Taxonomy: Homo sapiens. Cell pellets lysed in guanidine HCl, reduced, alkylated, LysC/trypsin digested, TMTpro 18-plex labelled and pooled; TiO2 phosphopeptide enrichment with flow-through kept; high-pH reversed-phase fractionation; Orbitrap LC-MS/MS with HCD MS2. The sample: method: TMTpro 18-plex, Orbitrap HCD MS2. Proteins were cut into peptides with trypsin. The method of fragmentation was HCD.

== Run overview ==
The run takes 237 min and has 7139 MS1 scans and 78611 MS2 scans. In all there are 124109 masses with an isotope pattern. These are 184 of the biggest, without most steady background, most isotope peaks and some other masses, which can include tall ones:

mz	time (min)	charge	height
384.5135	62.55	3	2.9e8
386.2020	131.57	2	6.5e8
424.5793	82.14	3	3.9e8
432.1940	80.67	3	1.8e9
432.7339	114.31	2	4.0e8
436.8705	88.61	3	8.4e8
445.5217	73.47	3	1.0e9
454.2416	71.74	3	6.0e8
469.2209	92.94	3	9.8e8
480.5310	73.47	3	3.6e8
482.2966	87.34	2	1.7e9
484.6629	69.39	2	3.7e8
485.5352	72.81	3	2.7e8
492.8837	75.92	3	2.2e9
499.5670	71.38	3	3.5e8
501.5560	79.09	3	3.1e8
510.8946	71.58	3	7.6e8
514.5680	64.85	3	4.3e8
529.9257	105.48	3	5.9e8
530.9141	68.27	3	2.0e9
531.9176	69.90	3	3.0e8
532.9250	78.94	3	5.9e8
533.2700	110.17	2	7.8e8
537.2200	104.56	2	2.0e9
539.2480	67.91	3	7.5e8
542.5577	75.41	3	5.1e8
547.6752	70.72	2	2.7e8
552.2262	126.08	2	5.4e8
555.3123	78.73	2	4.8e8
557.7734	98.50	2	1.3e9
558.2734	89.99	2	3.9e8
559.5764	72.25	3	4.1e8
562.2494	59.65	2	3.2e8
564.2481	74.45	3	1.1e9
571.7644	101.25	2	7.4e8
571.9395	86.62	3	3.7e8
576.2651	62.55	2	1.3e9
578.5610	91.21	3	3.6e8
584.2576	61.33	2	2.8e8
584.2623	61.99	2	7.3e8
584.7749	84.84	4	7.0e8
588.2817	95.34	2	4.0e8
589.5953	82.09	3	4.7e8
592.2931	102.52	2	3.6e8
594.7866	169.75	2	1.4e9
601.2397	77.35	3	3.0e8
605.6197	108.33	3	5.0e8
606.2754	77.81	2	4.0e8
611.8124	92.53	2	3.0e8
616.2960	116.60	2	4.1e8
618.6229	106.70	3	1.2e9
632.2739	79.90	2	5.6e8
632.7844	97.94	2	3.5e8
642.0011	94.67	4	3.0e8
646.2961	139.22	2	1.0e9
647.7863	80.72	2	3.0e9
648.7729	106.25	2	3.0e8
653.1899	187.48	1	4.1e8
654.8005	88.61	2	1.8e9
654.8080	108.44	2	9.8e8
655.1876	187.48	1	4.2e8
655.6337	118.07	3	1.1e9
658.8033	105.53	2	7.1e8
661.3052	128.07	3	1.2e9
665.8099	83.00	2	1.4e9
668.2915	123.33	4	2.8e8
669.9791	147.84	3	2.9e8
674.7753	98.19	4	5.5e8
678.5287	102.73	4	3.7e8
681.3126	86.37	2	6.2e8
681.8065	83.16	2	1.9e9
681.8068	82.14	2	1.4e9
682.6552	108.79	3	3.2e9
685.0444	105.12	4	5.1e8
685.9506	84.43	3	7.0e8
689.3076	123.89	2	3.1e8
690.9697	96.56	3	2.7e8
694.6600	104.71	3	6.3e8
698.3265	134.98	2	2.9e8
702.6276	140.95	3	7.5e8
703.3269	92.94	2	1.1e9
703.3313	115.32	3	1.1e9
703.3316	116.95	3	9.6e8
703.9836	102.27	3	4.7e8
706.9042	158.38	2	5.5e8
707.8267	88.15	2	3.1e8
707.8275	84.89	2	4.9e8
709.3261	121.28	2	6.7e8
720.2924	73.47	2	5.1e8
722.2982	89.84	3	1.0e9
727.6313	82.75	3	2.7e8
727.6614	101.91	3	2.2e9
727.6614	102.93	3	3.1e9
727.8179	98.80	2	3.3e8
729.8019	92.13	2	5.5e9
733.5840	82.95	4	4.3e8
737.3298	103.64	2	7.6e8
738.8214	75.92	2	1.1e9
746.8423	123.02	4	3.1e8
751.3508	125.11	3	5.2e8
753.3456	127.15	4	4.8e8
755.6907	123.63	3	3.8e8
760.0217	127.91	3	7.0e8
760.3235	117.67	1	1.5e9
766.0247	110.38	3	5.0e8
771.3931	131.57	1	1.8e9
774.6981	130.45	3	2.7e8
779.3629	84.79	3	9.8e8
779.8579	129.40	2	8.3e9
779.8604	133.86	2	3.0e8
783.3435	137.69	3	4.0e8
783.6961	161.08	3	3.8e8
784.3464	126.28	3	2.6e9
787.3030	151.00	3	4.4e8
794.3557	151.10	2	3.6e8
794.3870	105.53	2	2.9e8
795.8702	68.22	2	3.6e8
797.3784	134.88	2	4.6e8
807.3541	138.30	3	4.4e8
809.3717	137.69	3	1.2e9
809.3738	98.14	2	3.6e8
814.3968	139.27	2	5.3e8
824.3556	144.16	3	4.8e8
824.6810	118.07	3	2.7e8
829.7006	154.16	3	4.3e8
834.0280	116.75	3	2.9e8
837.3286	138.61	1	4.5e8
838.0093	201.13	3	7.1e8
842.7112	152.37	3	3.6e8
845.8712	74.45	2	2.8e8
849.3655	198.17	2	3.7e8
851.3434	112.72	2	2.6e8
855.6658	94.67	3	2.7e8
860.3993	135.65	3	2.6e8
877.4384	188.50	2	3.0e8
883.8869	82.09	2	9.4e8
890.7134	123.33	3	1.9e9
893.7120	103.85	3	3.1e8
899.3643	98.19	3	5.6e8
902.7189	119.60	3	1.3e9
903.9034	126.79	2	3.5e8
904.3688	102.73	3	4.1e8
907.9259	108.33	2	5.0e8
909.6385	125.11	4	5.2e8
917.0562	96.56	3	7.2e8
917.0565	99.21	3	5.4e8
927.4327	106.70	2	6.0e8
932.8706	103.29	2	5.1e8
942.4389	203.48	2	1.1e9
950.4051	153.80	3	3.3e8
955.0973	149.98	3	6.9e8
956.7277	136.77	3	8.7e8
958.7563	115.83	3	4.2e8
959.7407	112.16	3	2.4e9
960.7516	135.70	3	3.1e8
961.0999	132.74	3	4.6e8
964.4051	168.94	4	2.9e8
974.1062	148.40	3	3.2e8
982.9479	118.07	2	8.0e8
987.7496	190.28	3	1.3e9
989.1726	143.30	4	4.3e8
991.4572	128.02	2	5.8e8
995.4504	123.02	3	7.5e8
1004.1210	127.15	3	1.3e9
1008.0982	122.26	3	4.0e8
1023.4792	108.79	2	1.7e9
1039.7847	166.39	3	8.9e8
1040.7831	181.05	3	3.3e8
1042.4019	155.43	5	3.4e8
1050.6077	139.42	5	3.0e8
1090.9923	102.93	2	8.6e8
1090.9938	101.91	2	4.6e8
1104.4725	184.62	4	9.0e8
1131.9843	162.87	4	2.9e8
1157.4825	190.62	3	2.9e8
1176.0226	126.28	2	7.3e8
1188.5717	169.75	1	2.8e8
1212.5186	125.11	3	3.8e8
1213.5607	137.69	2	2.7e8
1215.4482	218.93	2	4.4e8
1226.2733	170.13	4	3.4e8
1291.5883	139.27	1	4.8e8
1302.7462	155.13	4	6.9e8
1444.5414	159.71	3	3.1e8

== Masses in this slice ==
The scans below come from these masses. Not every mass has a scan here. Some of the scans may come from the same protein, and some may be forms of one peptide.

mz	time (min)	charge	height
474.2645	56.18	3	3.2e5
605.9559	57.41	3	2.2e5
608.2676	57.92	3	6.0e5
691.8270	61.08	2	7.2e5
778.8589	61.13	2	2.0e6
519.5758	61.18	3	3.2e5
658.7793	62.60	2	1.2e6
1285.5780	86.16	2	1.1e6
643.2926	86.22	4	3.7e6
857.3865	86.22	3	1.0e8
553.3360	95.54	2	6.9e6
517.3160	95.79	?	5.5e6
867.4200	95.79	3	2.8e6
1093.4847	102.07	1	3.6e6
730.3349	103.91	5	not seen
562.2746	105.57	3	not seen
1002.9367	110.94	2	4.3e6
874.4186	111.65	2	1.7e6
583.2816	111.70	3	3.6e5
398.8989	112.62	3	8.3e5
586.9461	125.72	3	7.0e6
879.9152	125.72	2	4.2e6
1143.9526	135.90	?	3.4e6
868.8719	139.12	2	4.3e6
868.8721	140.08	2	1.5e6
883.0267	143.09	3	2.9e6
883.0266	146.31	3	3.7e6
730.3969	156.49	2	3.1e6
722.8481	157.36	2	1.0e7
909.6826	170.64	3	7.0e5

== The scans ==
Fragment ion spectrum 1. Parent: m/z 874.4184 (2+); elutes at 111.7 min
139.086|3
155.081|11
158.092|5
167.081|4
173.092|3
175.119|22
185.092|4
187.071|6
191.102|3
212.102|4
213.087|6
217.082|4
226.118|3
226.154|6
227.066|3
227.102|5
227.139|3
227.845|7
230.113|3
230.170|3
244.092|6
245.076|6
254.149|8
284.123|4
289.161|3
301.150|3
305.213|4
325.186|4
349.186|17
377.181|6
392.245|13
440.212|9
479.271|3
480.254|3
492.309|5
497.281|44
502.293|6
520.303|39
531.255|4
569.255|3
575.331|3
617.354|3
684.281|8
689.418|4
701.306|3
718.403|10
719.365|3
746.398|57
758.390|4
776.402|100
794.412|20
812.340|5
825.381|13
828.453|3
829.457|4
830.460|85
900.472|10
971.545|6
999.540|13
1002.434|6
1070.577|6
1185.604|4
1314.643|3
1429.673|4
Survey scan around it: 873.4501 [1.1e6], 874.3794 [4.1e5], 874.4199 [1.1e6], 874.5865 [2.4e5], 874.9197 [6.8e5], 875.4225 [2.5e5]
Assigned peaks: 173.09 y2-H2O, 191.10 y2, 254.15 internal PGV, 284.12 internal EPG, 301.15 y3-H2O, 305.21 whole tag, 325.19 internal PGVA, 392.25 b1, 440.21 internal PGVAD, 492.31 a2, 502.29 b2-H2O, 520.30 b2, 569.26 internal PGVADE, 617.35 b3, 718.40 a4, 746.40 b4, 900.47 b6, 971.55 a7, 999.54 b7, 1002.43 y10, 1070.58 b8, 1185.60 b9, 1314.64 b10, 1429.67 b11
Peptide candidates:
- [+304.2071]-SQPEPGVADEDQTA: 99%

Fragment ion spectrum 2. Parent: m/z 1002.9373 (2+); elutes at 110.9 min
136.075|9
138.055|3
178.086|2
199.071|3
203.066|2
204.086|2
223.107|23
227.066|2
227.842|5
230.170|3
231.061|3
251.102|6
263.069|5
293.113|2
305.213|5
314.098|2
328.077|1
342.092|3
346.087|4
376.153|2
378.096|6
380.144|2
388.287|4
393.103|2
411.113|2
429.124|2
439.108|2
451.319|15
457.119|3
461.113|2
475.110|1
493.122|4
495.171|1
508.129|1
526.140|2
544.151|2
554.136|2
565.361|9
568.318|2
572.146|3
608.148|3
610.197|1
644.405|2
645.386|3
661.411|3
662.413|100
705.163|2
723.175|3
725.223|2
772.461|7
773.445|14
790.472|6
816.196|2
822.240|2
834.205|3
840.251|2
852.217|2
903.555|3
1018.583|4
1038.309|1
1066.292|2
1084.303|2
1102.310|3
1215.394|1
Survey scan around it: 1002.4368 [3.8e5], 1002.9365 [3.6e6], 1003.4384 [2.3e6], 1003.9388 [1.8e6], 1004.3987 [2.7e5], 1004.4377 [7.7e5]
Assigned peaks: 136.08 Imm-Y, 203.07 internal DD-CO, 223.11 a2, 231.06 internal DD, 251.10 b2, 263.07 internal DM[+15.9949], 293.11 internal YE, 305.21 whole tag, 346.09 internal DDD, 376.15 internal M[+15.9949]DL, 378.10 internal DDM[+15.9949], 380.14 b3, 451.32 y1, 461.11 internal DDDD, 493.12 internal DDDM[+15.9949], 495.17 b4, 565.36 y2, 610.20 b5, 644.41 y3-H2O, 645.39 y3-NH3, 662.41 y3, 725.22 b6, 772.46 y4-H2O, 773.45 y4-NH3, 790.47 y4, 822.24 b7-H2O, 840.25 b7, 903.56 y5, 1018.58 y6, 1038.31 b9-CH4SO, 1084.30 b9-H2O, 1102.31 b9, 1215.39 b10
Peptide candidates:
- SYEDDDDM[+15.9949]DLQPNK[+304.2071]: 99%

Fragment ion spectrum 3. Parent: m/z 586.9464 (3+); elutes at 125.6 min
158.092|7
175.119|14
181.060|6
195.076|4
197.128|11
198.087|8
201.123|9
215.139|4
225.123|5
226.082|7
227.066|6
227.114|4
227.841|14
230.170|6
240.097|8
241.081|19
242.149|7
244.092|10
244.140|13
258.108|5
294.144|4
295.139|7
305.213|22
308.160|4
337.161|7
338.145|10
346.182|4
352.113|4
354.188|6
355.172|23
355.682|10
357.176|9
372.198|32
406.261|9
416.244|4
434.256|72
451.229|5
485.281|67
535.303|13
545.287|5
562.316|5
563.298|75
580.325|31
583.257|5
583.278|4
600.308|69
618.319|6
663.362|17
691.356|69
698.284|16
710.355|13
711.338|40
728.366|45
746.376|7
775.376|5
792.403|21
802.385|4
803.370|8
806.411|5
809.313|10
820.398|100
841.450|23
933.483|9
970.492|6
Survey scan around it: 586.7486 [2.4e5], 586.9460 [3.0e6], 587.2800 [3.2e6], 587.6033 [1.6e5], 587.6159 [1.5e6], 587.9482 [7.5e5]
Assigned peaks: 158.09 y1-NH3, 175.12 y1, 240.10 internal EQ-H2O, 242.15 internal LQ, 244.09 internal QD, 244.14 y2-H3PO4, 258.11 internal EQ, 305.21 whole tag, 357.18 internal LQD, 372.20 y3-H3PO4, 406.26 a1, 434.26 b1, 485.28 y4-H3PO4, 535.30 a2, 545.29 b2-H2O, 563.30 b2, 583.26 y4, 600.31 y5-H3PO4, 663.36 a3, 691.36 b3, 698.28 y5, 728.37 y6-H3PO4, 792.40 a4, 802.39 b4-H2O, 803.37 b4-NH3, 809.31 y6-NH3, 820.40 b4, 841.45 y7-H3PO4, 933.48 b5, 970.49 y8-H3PO4
Peptide candidates:
- [+304.2071]-EEQELQDIQS[+79.9663]R: 99%

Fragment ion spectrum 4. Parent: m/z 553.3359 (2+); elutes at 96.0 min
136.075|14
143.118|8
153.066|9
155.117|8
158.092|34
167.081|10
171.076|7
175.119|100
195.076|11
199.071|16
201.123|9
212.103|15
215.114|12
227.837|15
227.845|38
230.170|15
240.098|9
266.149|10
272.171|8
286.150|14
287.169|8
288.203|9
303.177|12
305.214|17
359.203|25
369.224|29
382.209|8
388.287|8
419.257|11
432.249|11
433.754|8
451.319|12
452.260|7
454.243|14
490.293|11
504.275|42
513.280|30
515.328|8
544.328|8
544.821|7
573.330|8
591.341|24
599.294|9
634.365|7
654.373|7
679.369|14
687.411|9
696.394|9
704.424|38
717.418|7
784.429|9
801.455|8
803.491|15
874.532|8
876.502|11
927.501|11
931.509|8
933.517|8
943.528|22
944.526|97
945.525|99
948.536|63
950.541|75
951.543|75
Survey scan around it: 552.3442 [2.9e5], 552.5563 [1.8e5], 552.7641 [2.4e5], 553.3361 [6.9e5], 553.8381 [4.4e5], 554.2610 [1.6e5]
Assigned peaks: 158.09 y1-NH3, 175.12 y1, 215.11 y2-NH3, 286.15 y3-NH3, 303.18 y3, 305.21 whole tag, 419.26 b1, 490.29 b2, 515.33 y5, 544.33 prec-H2O^2, 544.82 prec-NH3^2, 573.33 b3-H2O, 591.34 b3, 687.41 y7, 704.42 b4, 803.49 b5, 874.53 b6
Peptide candidates:
- [+304.2071]-NATLVAGR: 99%

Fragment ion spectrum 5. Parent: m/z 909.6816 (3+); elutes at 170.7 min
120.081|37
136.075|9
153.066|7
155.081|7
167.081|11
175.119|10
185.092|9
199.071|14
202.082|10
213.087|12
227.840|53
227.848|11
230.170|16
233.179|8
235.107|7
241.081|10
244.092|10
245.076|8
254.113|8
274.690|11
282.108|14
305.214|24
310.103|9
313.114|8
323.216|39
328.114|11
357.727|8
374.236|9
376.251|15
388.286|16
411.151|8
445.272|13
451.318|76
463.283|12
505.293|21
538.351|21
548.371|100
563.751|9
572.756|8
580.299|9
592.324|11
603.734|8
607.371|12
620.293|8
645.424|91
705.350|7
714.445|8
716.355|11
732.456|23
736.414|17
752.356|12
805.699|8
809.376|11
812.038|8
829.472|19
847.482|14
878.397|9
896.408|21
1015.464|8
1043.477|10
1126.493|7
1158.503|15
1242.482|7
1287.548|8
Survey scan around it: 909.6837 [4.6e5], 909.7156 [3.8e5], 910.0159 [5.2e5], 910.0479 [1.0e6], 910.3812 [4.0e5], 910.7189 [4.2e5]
Assigned peaks: 120.08 Imm-F, 305.21 whole tag, 376.25 b1, 451.32 y1, 505.29 b2, 538.35 y2, 592.32 b3, 607.37 y3-H3PO4, 705.35 y3, 736.41 y4-H3PO4, 752.36 b4, 809.38 b5, 878.40 b6-H2O, 896.41 b6, 1043.48 b7, 1158.50 b8, 1287.55 b9
Peptide candidates:
- [+304.2071]-AESC[+57.0215]GSFDET[+79.9663]ES[+79.9663]EES[+79.9663]SK[+304.2071]: 95%

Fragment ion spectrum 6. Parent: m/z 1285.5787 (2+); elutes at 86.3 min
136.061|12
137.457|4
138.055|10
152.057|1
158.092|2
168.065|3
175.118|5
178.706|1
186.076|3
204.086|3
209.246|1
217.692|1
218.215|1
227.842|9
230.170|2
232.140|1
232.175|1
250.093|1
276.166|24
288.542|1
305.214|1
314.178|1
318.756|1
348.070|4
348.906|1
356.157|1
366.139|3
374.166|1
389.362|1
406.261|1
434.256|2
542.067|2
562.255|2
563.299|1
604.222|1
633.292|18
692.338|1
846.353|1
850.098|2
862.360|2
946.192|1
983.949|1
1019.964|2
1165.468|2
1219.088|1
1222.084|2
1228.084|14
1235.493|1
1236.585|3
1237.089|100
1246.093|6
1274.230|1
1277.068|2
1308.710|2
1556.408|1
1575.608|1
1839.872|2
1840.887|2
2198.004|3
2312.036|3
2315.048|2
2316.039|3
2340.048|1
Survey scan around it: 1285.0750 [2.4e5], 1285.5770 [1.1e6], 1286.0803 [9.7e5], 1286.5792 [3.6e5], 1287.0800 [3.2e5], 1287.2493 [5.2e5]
Assigned peaks: 158.09 y1-NH3, 175.12 y1, 276.17 y2, 305.21 whole tag, 374.17 y3-NH3, 406.26 a1, 434.26 b1, 562.26 y5, 563.30 b2, 633.29 y6, 692.34 b3, 862.36 y9, 1019.96 y17-H3PO4^2, 1165.47 y12, 1236.59 prec-H3PO4^2, 1277.07 prec-NH3^2, 1839.87 b12-H3PO4, 1840.89 b12-H3PO4 isotope
Peptide candidates:
- [+304.2071]-EEENK[+304.2071]S[+79.9663]SSEGGDAGNDTR: 90%

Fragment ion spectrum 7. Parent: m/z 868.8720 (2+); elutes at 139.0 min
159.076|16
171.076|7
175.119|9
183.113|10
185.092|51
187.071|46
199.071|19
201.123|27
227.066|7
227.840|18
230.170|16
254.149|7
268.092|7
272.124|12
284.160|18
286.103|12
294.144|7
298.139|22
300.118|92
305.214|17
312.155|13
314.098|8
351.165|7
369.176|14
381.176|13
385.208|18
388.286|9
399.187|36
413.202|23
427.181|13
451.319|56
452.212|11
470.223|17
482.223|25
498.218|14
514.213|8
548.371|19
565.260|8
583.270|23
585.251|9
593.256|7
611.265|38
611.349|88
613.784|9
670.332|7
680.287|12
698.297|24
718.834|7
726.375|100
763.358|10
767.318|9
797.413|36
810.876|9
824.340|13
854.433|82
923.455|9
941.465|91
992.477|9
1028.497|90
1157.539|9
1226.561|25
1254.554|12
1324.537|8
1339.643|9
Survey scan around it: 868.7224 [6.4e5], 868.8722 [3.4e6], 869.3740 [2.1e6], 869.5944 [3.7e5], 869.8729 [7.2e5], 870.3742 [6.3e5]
Assigned peaks: 159.08 internal AD-CO, 185.09 b2, 187.07 internal AD, 272.12 a3, 300.12 b3, 305.21 whole tag, 385.21 a4, 413.20 b4, 451.32 y1, 482.22 b5-H3PO4, 611.27 b6-H3PO4, 611.35 y2, 613.78 y9-H3PO4^2, 670.33 y10-H3PO4^2, 698.30 b7-H3PO4, 726.38 y3, 763.36 y12-H3PO4^2, 797.41 y4, 854.43 y5, 923.46 y6-H2O, 941.47 y6, 1028.50 y7, 1157.54 y8, 1226.56 y9-H3PO4, 1324.54 y9, 1339.64 y10-H3PO4
Peptide candidates:
- [+42.0106]-AADIS[+79.9663]ESSGADC[+57.0215]K[+304.2071]: 99%

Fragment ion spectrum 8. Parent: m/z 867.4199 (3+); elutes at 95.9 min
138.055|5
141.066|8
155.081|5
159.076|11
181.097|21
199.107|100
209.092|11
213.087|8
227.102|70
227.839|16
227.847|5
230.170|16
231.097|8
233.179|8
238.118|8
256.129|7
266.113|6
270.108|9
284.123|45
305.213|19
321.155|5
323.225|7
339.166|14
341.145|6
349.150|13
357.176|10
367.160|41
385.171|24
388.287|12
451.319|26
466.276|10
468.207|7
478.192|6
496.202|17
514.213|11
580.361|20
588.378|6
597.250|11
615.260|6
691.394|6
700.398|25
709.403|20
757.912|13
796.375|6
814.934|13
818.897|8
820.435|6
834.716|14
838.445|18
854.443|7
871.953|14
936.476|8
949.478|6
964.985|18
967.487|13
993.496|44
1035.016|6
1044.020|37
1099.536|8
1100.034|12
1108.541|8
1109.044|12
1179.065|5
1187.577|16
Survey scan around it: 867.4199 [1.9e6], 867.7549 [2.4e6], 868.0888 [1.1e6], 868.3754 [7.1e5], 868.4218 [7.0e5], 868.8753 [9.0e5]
Assigned peaks: 305.21 whole tag, 451.32 y1, 580.36 y2, 691.39 y3-H2O, 700.40 y6^2, 709.40 y3, 757.91 y7^2, 814.93 y8^2, 820.44 y4-H2O, 838.45 y4, 871.95 y9^2, 936.48 y10^2, 949.48 y5-H2O, 964.99 y11^2, 967.49 y5, 993.50 y12^2, 1035.02 y13-H3PO4^2
Peptide candidates:
- [+304.2071]-ET[+79.9663]GGENNDK[+304.2071]EEEEK[+304.2071]: 99%

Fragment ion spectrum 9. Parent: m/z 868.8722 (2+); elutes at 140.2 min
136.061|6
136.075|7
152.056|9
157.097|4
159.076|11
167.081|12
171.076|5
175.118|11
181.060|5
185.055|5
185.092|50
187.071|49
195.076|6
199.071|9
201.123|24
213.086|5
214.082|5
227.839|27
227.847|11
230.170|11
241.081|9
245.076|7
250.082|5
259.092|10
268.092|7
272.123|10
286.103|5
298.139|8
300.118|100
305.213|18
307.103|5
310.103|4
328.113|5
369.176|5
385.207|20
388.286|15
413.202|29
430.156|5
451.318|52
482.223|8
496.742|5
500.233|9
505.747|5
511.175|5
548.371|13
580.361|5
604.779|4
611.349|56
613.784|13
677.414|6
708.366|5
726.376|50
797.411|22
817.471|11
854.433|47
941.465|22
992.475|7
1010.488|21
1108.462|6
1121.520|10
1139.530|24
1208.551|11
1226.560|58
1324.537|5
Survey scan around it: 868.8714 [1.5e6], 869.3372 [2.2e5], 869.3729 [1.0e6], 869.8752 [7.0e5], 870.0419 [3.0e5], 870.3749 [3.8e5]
Same precursor as scan 7. A modification may sit on another residue here, which would move the fragments between the two sites. The peaks in common include that scan's b4, y1, y2, y3, y4, y5, y6 and y9.
Assigned peaks: 157.10 a2, 159.08 internal AD-CO, 167.08 b2-H2O, 185.09 b2, 187.07 internal AD, 201.12 internal IS, 272.12 a3, 300.12 b3, 305.21 whole tag, 385.21 a4, 413.20 b4, 451.32 y1, 482.22 b5-H2O, 500.23 b5, 505.75 y7-H3PO4^2, 611.35 y2, 613.78 y9-H3PO4^2, 708.37 y3-H2O, 726.38 y3, 797.41 y4, 854.43 y5, 941.47 y6, 1010.49 y7-H3PO4, 1108.46 y7, 1139.53 y8-H3PO4, 1226.56 y9-H3PO4, 1324.54 y9
Peptide candidates:
- [+42.0106]-AADISES[+79.9663]SGADC[+57.0215]K[+304.2071]: 98%

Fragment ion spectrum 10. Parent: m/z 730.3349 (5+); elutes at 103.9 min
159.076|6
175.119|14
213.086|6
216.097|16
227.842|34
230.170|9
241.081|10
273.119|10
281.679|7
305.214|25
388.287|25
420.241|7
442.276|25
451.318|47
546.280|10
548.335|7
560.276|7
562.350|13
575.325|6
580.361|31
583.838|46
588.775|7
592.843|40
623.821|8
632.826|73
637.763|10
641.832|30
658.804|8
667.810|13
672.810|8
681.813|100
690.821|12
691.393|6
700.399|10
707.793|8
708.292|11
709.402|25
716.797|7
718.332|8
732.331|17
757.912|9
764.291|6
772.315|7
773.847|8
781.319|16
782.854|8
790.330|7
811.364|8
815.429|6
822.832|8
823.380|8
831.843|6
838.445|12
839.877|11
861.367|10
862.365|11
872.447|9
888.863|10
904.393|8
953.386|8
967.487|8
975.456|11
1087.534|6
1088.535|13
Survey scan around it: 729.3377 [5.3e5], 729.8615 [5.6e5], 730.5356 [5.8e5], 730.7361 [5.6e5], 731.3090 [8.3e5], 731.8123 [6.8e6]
Relative to scan 8, the neutral mass is about 1047.40 Da heavier. The peaks in common include scan 8's y1, y2, y3, y4, y5, y6^2 and y7^2.
Assigned peaks: 216.10 internal TGG, 281.68 y2-H2O^2, 305.21 whole tag, 420.24 b1, 451.32 y1, 562.35 y2-H2O, 580.36 y2, 588.78 b8-H3PO4^2, 637.76 b8^2, 667.81 b10-H3PO4^2, 691.39 y3-H2O, 700.40 y6^2, 707.79 b10-H2O^2, 708.29 b10-H2O^2 isotope, 709.40 y3, 716.80 b10^2, 732.33 b11-H3PO4^2, 757.91 y7^2, 772.32 b11-H2O^2, 781.32 b11^2, 782.85 b12-H3PO4^2, 811.36 b13-H3PO4^2, 822.83 b12-H2O^2, 831.84 b12^2, 838.45 y4, 839.88 b14-H3PO4^2, 888.86 b14^2, 904.39 b15-H3PO4^2, 953.39 b15^2, 967.49 y5
Peptide candidates:
- [+304.2071]-DT[+79.9663]DSDREAGTETGGENNDK[+304.2071]EEEEK[+304.2071]: 50%
- [+304.2071]-DTDS[+79.9663]DREAGTETGGENNDK[+304.2071]EEEEK[+304.2071]: 40%
The peaks do not settle the modification site.

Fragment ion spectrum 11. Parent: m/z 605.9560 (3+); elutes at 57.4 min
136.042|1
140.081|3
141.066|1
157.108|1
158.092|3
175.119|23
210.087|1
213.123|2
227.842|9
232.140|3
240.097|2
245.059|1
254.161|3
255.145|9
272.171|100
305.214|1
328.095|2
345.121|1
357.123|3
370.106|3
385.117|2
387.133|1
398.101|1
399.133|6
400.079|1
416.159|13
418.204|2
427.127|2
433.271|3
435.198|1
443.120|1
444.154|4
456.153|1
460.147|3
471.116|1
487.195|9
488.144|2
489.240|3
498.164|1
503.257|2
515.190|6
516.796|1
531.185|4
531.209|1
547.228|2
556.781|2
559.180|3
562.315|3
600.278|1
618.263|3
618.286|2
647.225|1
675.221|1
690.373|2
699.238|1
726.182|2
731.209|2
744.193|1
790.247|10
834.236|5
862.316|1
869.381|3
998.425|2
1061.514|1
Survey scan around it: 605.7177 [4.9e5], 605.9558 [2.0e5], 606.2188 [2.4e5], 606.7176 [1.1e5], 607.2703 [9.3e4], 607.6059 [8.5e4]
Assigned peaks: 157.11 y1-H2O, 158.09 y1-NH3, 175.12 y1, 232.14 y2, 305.21 whole tag, 418.20 y4, 433.27 b1, 435.20 y9^2, 489.24 y5, 562.32 b2, 600.28 prec-NH3^3, 618.29 y6, 690.37 b3, 869.38 y9, 998.43 y10, 1061.51 b7
Peptide candidates:
- [+304.2071]-QEQQEGGHEAGEGR: 99%

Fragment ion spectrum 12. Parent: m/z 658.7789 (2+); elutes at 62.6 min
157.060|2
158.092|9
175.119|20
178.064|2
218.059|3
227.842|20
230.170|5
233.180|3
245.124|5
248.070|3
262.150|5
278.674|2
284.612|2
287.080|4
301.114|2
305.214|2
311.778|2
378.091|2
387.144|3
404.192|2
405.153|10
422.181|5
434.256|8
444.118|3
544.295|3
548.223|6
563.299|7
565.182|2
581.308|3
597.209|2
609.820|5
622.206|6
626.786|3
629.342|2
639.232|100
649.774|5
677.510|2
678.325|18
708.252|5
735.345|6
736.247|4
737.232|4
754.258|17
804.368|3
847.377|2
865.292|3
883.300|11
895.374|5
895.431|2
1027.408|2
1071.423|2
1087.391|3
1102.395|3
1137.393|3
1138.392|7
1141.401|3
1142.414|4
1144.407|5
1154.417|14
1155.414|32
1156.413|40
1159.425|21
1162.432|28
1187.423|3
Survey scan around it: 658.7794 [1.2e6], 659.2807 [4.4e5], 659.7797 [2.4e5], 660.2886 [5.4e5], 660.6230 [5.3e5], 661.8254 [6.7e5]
Assigned peaks: 158.09 y1-NH3, 175.12 y1, 218.06 internal GC[+57.0215], 245.12 y2-NH3, 248.07 internal C[+57.0215]S, 262.15 y2, 305.21 whole tag, 378.09 internal GC[+57.0215]C[+57.0215], 405.15 y3-NH3, 422.18 y3, 434.26 b1, 563.30 b2, 565.18 y4-NH3, 622.21 y5-NH3, 639.23 y5, 649.77 prec-H2O^2, 678.33 b3, 735.35 b4, 736.25 y6-H2O, 737.23 y6-NH3, 754.26 y6, 865.29 y7-H2O, 883.30 y7, 895.37 b5
Peptide candidates:
- [+304.2071]-EEN[+0.9840]GC[+57.0215]C[+57.0215]SR: 99%

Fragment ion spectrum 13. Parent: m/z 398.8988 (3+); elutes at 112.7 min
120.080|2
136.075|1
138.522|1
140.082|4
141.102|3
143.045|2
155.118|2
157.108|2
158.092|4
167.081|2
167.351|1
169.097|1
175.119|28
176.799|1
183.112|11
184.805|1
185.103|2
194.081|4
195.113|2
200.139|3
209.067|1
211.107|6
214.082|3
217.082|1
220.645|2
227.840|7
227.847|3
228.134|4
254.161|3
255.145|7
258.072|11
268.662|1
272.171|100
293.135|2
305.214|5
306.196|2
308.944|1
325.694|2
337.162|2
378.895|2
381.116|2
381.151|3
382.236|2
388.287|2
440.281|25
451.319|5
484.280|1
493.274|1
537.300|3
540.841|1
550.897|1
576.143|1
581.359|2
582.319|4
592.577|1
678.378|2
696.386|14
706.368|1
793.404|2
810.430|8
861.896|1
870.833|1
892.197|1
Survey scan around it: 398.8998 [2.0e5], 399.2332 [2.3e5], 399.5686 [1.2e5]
Assigned peaks: no ion series assigned
Peptide candidates: unknown

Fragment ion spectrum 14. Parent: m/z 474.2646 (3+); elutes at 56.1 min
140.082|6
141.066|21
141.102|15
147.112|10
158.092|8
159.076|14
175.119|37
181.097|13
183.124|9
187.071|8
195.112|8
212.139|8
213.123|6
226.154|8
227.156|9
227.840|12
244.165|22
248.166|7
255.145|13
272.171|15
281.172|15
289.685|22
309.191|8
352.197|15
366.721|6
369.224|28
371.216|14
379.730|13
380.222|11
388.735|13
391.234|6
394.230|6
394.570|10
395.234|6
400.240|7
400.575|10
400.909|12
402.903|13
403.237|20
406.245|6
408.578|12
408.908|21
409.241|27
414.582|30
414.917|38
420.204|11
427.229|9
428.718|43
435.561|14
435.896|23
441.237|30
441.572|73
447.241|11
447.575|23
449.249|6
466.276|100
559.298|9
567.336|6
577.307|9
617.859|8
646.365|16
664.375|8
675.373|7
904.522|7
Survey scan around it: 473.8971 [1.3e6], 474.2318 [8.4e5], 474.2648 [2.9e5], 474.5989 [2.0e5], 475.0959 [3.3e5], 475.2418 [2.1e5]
Assigned peaks: no ion series assigned
Peptide candidates: none found

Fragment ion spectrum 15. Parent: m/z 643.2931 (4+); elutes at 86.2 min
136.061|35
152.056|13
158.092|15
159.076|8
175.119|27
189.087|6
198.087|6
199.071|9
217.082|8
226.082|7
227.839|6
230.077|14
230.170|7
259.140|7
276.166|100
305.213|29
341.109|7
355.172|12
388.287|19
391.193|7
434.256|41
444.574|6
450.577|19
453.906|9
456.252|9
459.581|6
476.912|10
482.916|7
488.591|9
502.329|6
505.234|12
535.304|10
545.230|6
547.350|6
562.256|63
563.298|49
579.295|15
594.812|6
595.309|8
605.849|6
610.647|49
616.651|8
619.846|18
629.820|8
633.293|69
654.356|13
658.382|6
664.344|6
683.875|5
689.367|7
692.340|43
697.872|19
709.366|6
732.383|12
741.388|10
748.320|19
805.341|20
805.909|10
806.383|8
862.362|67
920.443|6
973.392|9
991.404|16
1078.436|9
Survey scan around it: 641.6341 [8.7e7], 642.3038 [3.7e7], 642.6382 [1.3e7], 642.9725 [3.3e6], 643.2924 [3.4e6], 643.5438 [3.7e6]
The same neutral mass as scan 6, at another charge and at about the same time. Shared peaks include scan 6's b1, b2, b3, y1, y2, y5, y6 and y9.
Assigned peaks: 158.09 y1-NH3, 175.12 y1, 189.09 internal SE-CO, 199.07 internal SE-H2O, 217.08 internal SE, 230.08 internal ND, 259.14 y2-NH3, 276.17 y2, 305.21 whole tag, 391.19 y3, 434.26 b1, 505.23 y4, 535.30 a2, 545.23 y5-NH3, 547.35 internal NK[+304.2071], 562.26 y5, 563.30 b2, 619.85 b5^2, 633.29 y6, 654.36 b6-H3PO4^2, 664.34 a3, 692.34 b3, 697.87 b7-H3PO4^2, 741.39 b8-H3PO4^2, 748.32 y7, 805.34 y8, 805.91 b9-H3PO4^2, 806.38 b4, 862.36 y9, 920.44 b12-H3PO4^2, 973.39 y10-H2O, 991.40 y10, 1078.44 y11
Peptide candidates:
- [+304.2071]-EEENK[+304.2071]S[+79.9663]SSEGGDAGNDTR: 85%
- [+304.2071]-EEENK[+304.2071]SS[+79.9663]SEGGDAGNDTR: 10%
The peaks do not settle the modification site.

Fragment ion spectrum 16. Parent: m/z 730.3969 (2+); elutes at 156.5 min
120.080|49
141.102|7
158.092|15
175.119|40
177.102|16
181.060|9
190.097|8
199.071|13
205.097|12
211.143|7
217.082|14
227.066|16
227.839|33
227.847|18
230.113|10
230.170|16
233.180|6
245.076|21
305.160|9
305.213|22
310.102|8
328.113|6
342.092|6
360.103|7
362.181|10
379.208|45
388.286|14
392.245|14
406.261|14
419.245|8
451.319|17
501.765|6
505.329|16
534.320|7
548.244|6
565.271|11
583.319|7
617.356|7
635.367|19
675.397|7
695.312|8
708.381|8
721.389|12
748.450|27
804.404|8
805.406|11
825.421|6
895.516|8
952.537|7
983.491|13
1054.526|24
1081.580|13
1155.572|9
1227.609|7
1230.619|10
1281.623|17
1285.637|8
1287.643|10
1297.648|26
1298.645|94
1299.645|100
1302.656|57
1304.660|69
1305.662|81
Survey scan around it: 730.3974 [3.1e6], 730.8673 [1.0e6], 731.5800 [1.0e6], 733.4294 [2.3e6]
Assigned peaks: 120.08 Imm-F, 158.09 y1-NH3, 175.12 y1, 230.11 internal AGT, 305.16 y2-NH3, 305.21 whole tag, 362.18 y3-NH3, 379.21 y3, 406.26 b1, 534.32 b3, 548.24 y5-NH3, 565.27 y5, 617.36 b4-H2O, 635.37 b4, 695.31 y6-NH3, 721.39 prec-H2O^2, 748.45 b5, 825.42 y7, 895.52 b6, 952.54 b7, 983.49 y9, 1054.53 y10, 1081.58 b8
Peptide candidates:
- [+304.2071]-TAGTLFGEGFR: 99%

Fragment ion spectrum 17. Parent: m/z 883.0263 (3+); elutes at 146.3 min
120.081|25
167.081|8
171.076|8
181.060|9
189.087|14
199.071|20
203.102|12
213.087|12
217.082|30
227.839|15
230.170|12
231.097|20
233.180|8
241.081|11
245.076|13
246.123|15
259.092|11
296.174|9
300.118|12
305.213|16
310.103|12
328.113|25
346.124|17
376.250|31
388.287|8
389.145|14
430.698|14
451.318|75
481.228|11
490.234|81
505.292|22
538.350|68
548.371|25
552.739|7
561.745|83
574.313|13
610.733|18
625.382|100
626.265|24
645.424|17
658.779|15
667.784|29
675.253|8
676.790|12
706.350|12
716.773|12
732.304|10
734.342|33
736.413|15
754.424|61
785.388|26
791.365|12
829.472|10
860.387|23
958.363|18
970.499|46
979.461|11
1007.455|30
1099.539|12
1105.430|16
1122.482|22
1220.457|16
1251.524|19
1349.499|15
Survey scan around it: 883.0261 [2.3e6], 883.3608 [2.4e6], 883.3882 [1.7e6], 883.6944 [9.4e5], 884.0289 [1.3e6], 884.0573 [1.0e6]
Relative to scan 5, this peptide measures about 79.97 Da lighter. Shared peaks include that scan's b1, b2, y1 and y2. Moved by the same mass: scan 5's y3 to 625.38.
Assigned peaks: 120.08 Imm-F, 189.09 internal ES-CO, 199.07 internal ES-H2O, 203.10 internal ET-CO, 213.09 internal ET-H2O, 217.08 internal ES, 231.10 internal ET, 241.08 internal EE-H2O, 245.08 internal DE, 259.09 internal EE, 305.21 whole tag, 328.11 internal DET-H2O, 346.12 internal DET, 376.25 b1, 451.32 y1, 505.29 b2, 538.35 y2, 574.31 b3-H3PO4, 625.38 y3, 734.34 b4-H3PO4, 736.41 y4-H2O, 754.42 y4, 791.37 b5-H3PO4, 958.36 b6-H3PO4, 970.50 y6, 1099.54 y7, 1105.43 b7-H3PO4, 1220.46 b8-H3PO4, 1349.50 b9-H3PO4
Peptide candidates:
- [+304.2071]-AES[+79.9663]C[+57.0215]GS[+79.9663]FDETESEESSK[+304.2071]: 99%

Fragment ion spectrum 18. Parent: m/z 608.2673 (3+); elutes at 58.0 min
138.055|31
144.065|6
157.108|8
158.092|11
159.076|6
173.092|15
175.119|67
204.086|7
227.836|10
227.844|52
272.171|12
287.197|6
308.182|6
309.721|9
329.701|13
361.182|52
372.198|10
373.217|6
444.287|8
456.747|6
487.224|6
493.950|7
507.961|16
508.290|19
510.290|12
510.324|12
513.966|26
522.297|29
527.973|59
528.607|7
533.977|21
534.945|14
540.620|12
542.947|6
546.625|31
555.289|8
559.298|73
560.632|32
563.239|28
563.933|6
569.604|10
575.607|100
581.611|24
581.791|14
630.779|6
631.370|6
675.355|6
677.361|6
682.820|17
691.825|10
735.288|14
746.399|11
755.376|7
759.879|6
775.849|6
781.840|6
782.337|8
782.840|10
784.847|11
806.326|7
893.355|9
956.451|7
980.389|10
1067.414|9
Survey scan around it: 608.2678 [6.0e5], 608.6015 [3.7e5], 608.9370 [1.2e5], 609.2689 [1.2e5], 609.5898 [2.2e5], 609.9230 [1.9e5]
Assigned peaks: 157.11 y1-H2O, 158.09 y1-NH3, 175.12 y1, 329.70 b3-H3PO4^2, 361.18 y3, 373.22 b4-H3PO4^2, 563.24 y5, 575.61 prec-H3PO4^3, 581.79 b9-H3PO4^2, 630.78 b9^2, 682.82 b11-H3PO4^2, 735.29 y7, 775.85 b13-H3PO4^2, 806.33 y8, 893.36 y9, 980.39 y10, 1067.41 y11
Peptide candidates:
- [+304.2071]-RQS[+79.9663]SSSAGDSDGER: 98%

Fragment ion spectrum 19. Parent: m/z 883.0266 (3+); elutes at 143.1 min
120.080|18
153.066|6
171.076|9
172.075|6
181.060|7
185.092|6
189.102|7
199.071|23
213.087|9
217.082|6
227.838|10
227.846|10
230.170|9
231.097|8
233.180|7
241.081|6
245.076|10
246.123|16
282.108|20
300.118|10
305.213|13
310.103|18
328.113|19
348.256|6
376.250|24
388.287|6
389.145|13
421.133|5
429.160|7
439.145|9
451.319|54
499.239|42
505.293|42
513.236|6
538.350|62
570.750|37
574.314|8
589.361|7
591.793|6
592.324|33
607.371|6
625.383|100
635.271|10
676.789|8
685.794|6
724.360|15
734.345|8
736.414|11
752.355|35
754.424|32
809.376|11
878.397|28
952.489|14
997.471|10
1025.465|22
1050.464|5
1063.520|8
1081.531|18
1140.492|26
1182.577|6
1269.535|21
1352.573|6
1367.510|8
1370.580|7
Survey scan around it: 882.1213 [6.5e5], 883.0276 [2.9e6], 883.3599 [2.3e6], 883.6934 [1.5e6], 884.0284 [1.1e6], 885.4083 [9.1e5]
The same precursor as scan 17, but 3 min earlier. A modification may sit on another residue here, which would move the fragments between the two sites. The peaks in common include scan 17's b1, b2, y1, y2, y3 and y4.
Assigned peaks: 120.08 Imm-F, 199.07 internal ES-H2O, 213.09 internal ET-H2O, 217.08 internal ES, 231.10 internal ET, 245.08 internal DE, 305.21 whole tag, 348.26 a1, 376.25 b1, 451.32 y1, 505.29 b2, 538.35 y2, 574.31 b3-H2O, 591.79 y8-H3PO4^2, 592.32 b3, 607.37 y3-H2O, 625.38 y3, 724.36 a4, 734.35 b4-H2O, 736.41 y4-H2O, 752.36 b4, 754.42 y4, 809.38 b5, 878.40 b6-H3PO4, 952.49 y6-H3PO4, 1025.47 b7-H3PO4, 1050.46 y6, 1081.53 y7-H3PO4, 1140.49 b8-H3PO4, 1182.58 y8-H3PO4, 1269.54 b9-H3PO4, 1367.51 b9, 1370.58 b10-H3PO4
Peptide candidates:
- [+304.2071]-AESC[+57.0215]GS[+79.9663]FDETES[+79.9663]EESSK[+304.2071]: 99%

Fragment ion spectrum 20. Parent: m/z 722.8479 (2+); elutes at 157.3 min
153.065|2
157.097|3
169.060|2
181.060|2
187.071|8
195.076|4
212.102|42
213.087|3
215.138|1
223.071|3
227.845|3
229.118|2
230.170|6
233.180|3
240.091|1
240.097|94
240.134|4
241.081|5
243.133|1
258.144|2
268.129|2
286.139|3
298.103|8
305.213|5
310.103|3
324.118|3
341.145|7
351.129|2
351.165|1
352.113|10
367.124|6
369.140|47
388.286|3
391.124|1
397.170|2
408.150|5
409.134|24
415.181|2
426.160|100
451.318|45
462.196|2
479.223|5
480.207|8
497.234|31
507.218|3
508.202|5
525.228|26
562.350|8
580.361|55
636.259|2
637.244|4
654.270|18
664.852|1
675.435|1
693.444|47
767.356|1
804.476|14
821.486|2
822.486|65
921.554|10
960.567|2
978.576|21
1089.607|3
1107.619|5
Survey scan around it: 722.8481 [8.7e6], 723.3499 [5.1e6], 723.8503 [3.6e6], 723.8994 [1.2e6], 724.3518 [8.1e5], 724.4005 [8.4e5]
Assigned peaks: 157.10 internal GV, 169.06 internal EG-H2O, 187.07 internal EG, 215.14 internal EL-CO, 229.12 internal VE, 240.10 b2-H3PO4, 243.13 internal EL, 268.13 internal EGV-H2O, 286.14 internal EGV, 305.21 whole tag, 369.14 b3-H3PO4, 415.18 internal EGVE, 426.16 b4-H3PO4, 451.32 y1, 525.23 b5-H3PO4, 562.35 y2-H2O, 580.36 y2, 654.27 b6-H3PO4, 675.44 y3-H2O, 693.44 y3, 767.36 b7-H3PO4, 804.48 y4-H2O, 822.49 y4, 921.55 y5, 960.57 y6-H2O, 978.58 y6, 1089.61 y7-H2O, 1107.62 y7
Peptide candidates:
- [+42.0106]-S[+79.9663]QEGVELEK[+304.2071]: 99%

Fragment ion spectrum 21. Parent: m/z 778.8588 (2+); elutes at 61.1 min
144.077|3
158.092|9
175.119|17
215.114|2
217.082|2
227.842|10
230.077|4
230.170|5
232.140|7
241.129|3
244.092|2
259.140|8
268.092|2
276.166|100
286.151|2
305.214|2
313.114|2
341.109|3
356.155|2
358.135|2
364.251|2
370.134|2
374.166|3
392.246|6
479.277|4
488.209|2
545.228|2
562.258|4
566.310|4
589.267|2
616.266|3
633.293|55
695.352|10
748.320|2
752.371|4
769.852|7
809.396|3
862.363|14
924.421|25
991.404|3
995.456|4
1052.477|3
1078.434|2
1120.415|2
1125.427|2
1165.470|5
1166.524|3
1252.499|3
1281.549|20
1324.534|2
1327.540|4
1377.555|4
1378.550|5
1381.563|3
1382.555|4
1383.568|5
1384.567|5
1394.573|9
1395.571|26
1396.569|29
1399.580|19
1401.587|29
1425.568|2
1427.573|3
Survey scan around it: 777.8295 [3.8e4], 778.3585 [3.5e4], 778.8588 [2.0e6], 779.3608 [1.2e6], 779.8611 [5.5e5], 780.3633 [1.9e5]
Relative to scan 6, the neutral mass is about 1013.44 Da lighter. The peaks in common include scan 6's y1, y2, y5, y6, y9 and y12.
Assigned peaks: 158.09 y1-NH3, 175.12 y1, 217.08 internal SE, 230.08 internal ND, 244.09 internal EGG, 259.14 y2-NH3, 276.17 y2, 305.21 whole tag, 358.14 internal DAGN, 364.25 a1, 374.17 y3-NH3, 392.25 b1, 479.28 b2, 488.21 y4-NH3, 545.23 y5-NH3, 562.26 y5, 566.31 b3, 616.27 y6-NH3, 633.29 y6, 695.35 b4, 748.32 y7, 752.37 b5, 769.85 prec-H2O^2, 809.40 b6, 862.36 y9, 924.42 b7, 991.40 y10, 995.46 b8, 1052.48 b9, 1078.43 y11, 1165.47 y12, 1166.52 b10, 1281.55 b11
Peptide candidates:
- [+304.2071]-SSSEGGDAGNDTR: 99%

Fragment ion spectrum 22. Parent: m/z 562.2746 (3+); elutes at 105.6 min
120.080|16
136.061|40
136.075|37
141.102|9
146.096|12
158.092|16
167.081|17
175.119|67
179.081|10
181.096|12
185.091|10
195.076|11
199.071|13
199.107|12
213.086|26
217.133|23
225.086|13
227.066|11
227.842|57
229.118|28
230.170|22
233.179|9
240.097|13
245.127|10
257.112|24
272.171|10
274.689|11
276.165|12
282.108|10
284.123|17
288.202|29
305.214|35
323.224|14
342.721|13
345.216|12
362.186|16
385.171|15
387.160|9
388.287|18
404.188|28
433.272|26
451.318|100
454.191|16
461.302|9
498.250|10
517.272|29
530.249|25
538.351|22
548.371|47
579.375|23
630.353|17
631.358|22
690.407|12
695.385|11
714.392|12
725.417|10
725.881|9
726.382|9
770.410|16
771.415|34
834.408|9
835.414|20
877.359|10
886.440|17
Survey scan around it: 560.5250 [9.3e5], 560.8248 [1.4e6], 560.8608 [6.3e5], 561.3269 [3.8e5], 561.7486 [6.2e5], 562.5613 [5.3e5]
Assigned peaks: no ion series assigned
Peptide candidates: unidentified

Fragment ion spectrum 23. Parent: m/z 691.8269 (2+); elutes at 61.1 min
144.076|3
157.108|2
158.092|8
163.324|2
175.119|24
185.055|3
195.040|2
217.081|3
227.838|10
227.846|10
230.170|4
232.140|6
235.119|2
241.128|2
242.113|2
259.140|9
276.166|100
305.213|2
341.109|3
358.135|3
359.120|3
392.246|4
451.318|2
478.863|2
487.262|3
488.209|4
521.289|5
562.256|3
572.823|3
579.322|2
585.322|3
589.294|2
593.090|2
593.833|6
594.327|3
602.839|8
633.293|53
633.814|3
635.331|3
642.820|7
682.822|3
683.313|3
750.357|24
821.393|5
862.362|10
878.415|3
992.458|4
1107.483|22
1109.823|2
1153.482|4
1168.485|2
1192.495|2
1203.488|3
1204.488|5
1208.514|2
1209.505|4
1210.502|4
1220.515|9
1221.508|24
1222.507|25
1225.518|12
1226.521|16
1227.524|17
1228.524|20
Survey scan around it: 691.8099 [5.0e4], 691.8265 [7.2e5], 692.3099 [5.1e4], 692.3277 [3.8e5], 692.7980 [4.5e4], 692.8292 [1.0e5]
Against scan 21, the neutral mass is about 174.06 Da lighter. The peaks in common include scan 21's b1, y1, y2, y5, y6 and y9. Shifted by that mass: scan 21's b4 to 521.29 (b2 here), b6 to 635.33 (b4 here), b7 to 750.36 (b5 here), b8 to 821.39 (b6 here), b9 to 878.42 (b7 here).
Assigned peaks: 157.11 y1-H2O, 158.09 y1-NH3, 175.12 y1, 217.08 internal DT, 259.14 y2-NH3, 276.17 y2, 305.21 whole tag, 358.14 internal DAGN, 359.12 internal EGGD, 392.25 b1, 488.21 y4-NH3, 521.29 b2, 562.26 y5, 633.29 y6, 635.33 b4, 682.82 prec-H2O^2, 683.31 prec-NH3^2, 750.36 b5, 821.39 b6, 862.36 y9, 878.42 b7, 992.46 b8, 1107.48 b9
Peptide candidates:
- [+304.2071]-SEGGDAGNDTR: 99%

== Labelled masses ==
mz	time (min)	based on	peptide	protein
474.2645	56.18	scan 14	unlabelled	-
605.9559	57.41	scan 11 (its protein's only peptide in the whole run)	[+304.2071]-QEQQEGGHEAGEGR	FBXO31 (rests on one peptide)
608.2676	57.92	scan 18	[+304.2071]-RQS[+79.9663]SSSAGDSDGER	NAA38
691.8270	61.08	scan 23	[+304.2071]-SEGGDAGNDTR	HDGFL3
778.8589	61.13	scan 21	[+304.2071]-SSSEGGDAGNDTR	HDGFL3
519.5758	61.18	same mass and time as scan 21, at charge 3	[+304.2071]-SSSEGGDAGNDTR	HDGFL3
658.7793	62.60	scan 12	[+304.2071]-EEN[+0.9840]GC[+57.0215]C[+57.0215]SR	NAA38
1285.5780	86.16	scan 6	[+304.2071]-EEENK[+304.2071]S[+79.9663]SSEGGDAGNDTR	HDGFL3
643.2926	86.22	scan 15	[+304.2071]-EEENK[+304.2071]S[+79.9663]SSEGGDAGNDTR (site uncertain)	HDGFL3
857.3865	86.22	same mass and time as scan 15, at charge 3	[+304.2071]-EEENK[+304.2071]S[+79.9663]SSEGGDAGNDTR (site uncertain)	HDGFL3
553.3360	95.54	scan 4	[+304.2071]-NATLVAGR	ATAD3A
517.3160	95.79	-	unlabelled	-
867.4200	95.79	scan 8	[+304.2071]-ET[+79.9663]GGENNDK[+304.2071]EEEEK[+304.2071]	EZH2
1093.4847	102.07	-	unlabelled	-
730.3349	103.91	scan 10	[+304.2071]-DT[+79.9663]DSDREAGTETGGENNDK[+304.2071]EEEEK[+304.2071] (site uncertain)	EZH2
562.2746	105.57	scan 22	unlabelled	-
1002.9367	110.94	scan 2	SYEDDDDM[+15.9949]DLQPNK[+304.2071]	MCMBP
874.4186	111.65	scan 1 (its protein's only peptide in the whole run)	[+304.2071]-SQPEPGVADEDQTA	RPP25 (rests on one peptide)
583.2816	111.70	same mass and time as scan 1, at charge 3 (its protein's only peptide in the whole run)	[+304.2071]-SQPEPGVADEDQTA	RPP25 (rests on one peptide)
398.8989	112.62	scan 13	unlabelled	-
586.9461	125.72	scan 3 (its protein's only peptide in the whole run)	[+304.2071]-EEQELQDIQS[+79.9663]R	GPM6B (rests on one peptide)
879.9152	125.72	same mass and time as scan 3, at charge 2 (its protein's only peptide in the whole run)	[+304.2071]-EEQELQDIQS[+79.9663]R	GPM6B (rests on one peptide)
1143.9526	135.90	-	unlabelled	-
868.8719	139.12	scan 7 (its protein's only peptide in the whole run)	[+42.0106]-AADIS[+79.9663]ESSGADC[+57.0215]K[+304.2071]	DENR (rests on one peptide)
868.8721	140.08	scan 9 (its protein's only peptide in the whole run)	[+42.0106]-AADISES[+79.9663]SGADC[+57.0215]K[+304.2071]	DENR (rests on one peptide)
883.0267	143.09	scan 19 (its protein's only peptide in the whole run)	[+304.2071]-AESC[+57.0215]GS[+79.9663]FDETES[+79.9663]EESSK[+304.2071]	SNX24 (rests on one peptide)
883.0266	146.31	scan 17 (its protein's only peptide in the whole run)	[+304.2071]-AES[+79.9663]C[+57.0215]GS[+79.9663]FDETESEESSK[+304.2071]	SNX24 (rests on one peptide)
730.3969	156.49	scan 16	[+304.2071]-TAGTLFGEGFR	ATAD3A (or a close relative)
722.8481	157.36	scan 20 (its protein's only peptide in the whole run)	[+42.0106]-S[+79.9663]QEGVELEK[+304.2071]	SHFL (rests on one peptide)
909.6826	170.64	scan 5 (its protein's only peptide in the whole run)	[+304.2071]-AESC[+57.0215]GSFDET[+79.9663]ES[+79.9663]EES[+79.9663]SK[+304.2071]	SNX24 (rests on one peptide)

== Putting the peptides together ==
- Scans 4 and 16: 2 peptides of ATPase family AAA domain-containing protein 3A (ATAD3A, Q9NVI7). These scans cover residues 228-238 and 266-273 of its 586 residues. 1 of the peptides could also come from a close relative.
- Scans 6, 15, 21 and 23: 3 peptides of Hepatoma-derived growth factor-related protein 3 (HDGFL3, Q9Y3E1). These scans cover residues 173-190 of its 203 residues.
- Scans 8 and 10: 2 peptides of Histone-lysine N-methyltransferase EZH2 (EZH2, Q15910). These scans cover residues 377-400 of its 746 residues.
- Scans 12 and 18: 2 peptides of N-alpha-acetyltransferase 38, NatC auxiliary subunit (NAA38, Q9BRA0). These scans cover residues 12-33 of its 125 residues.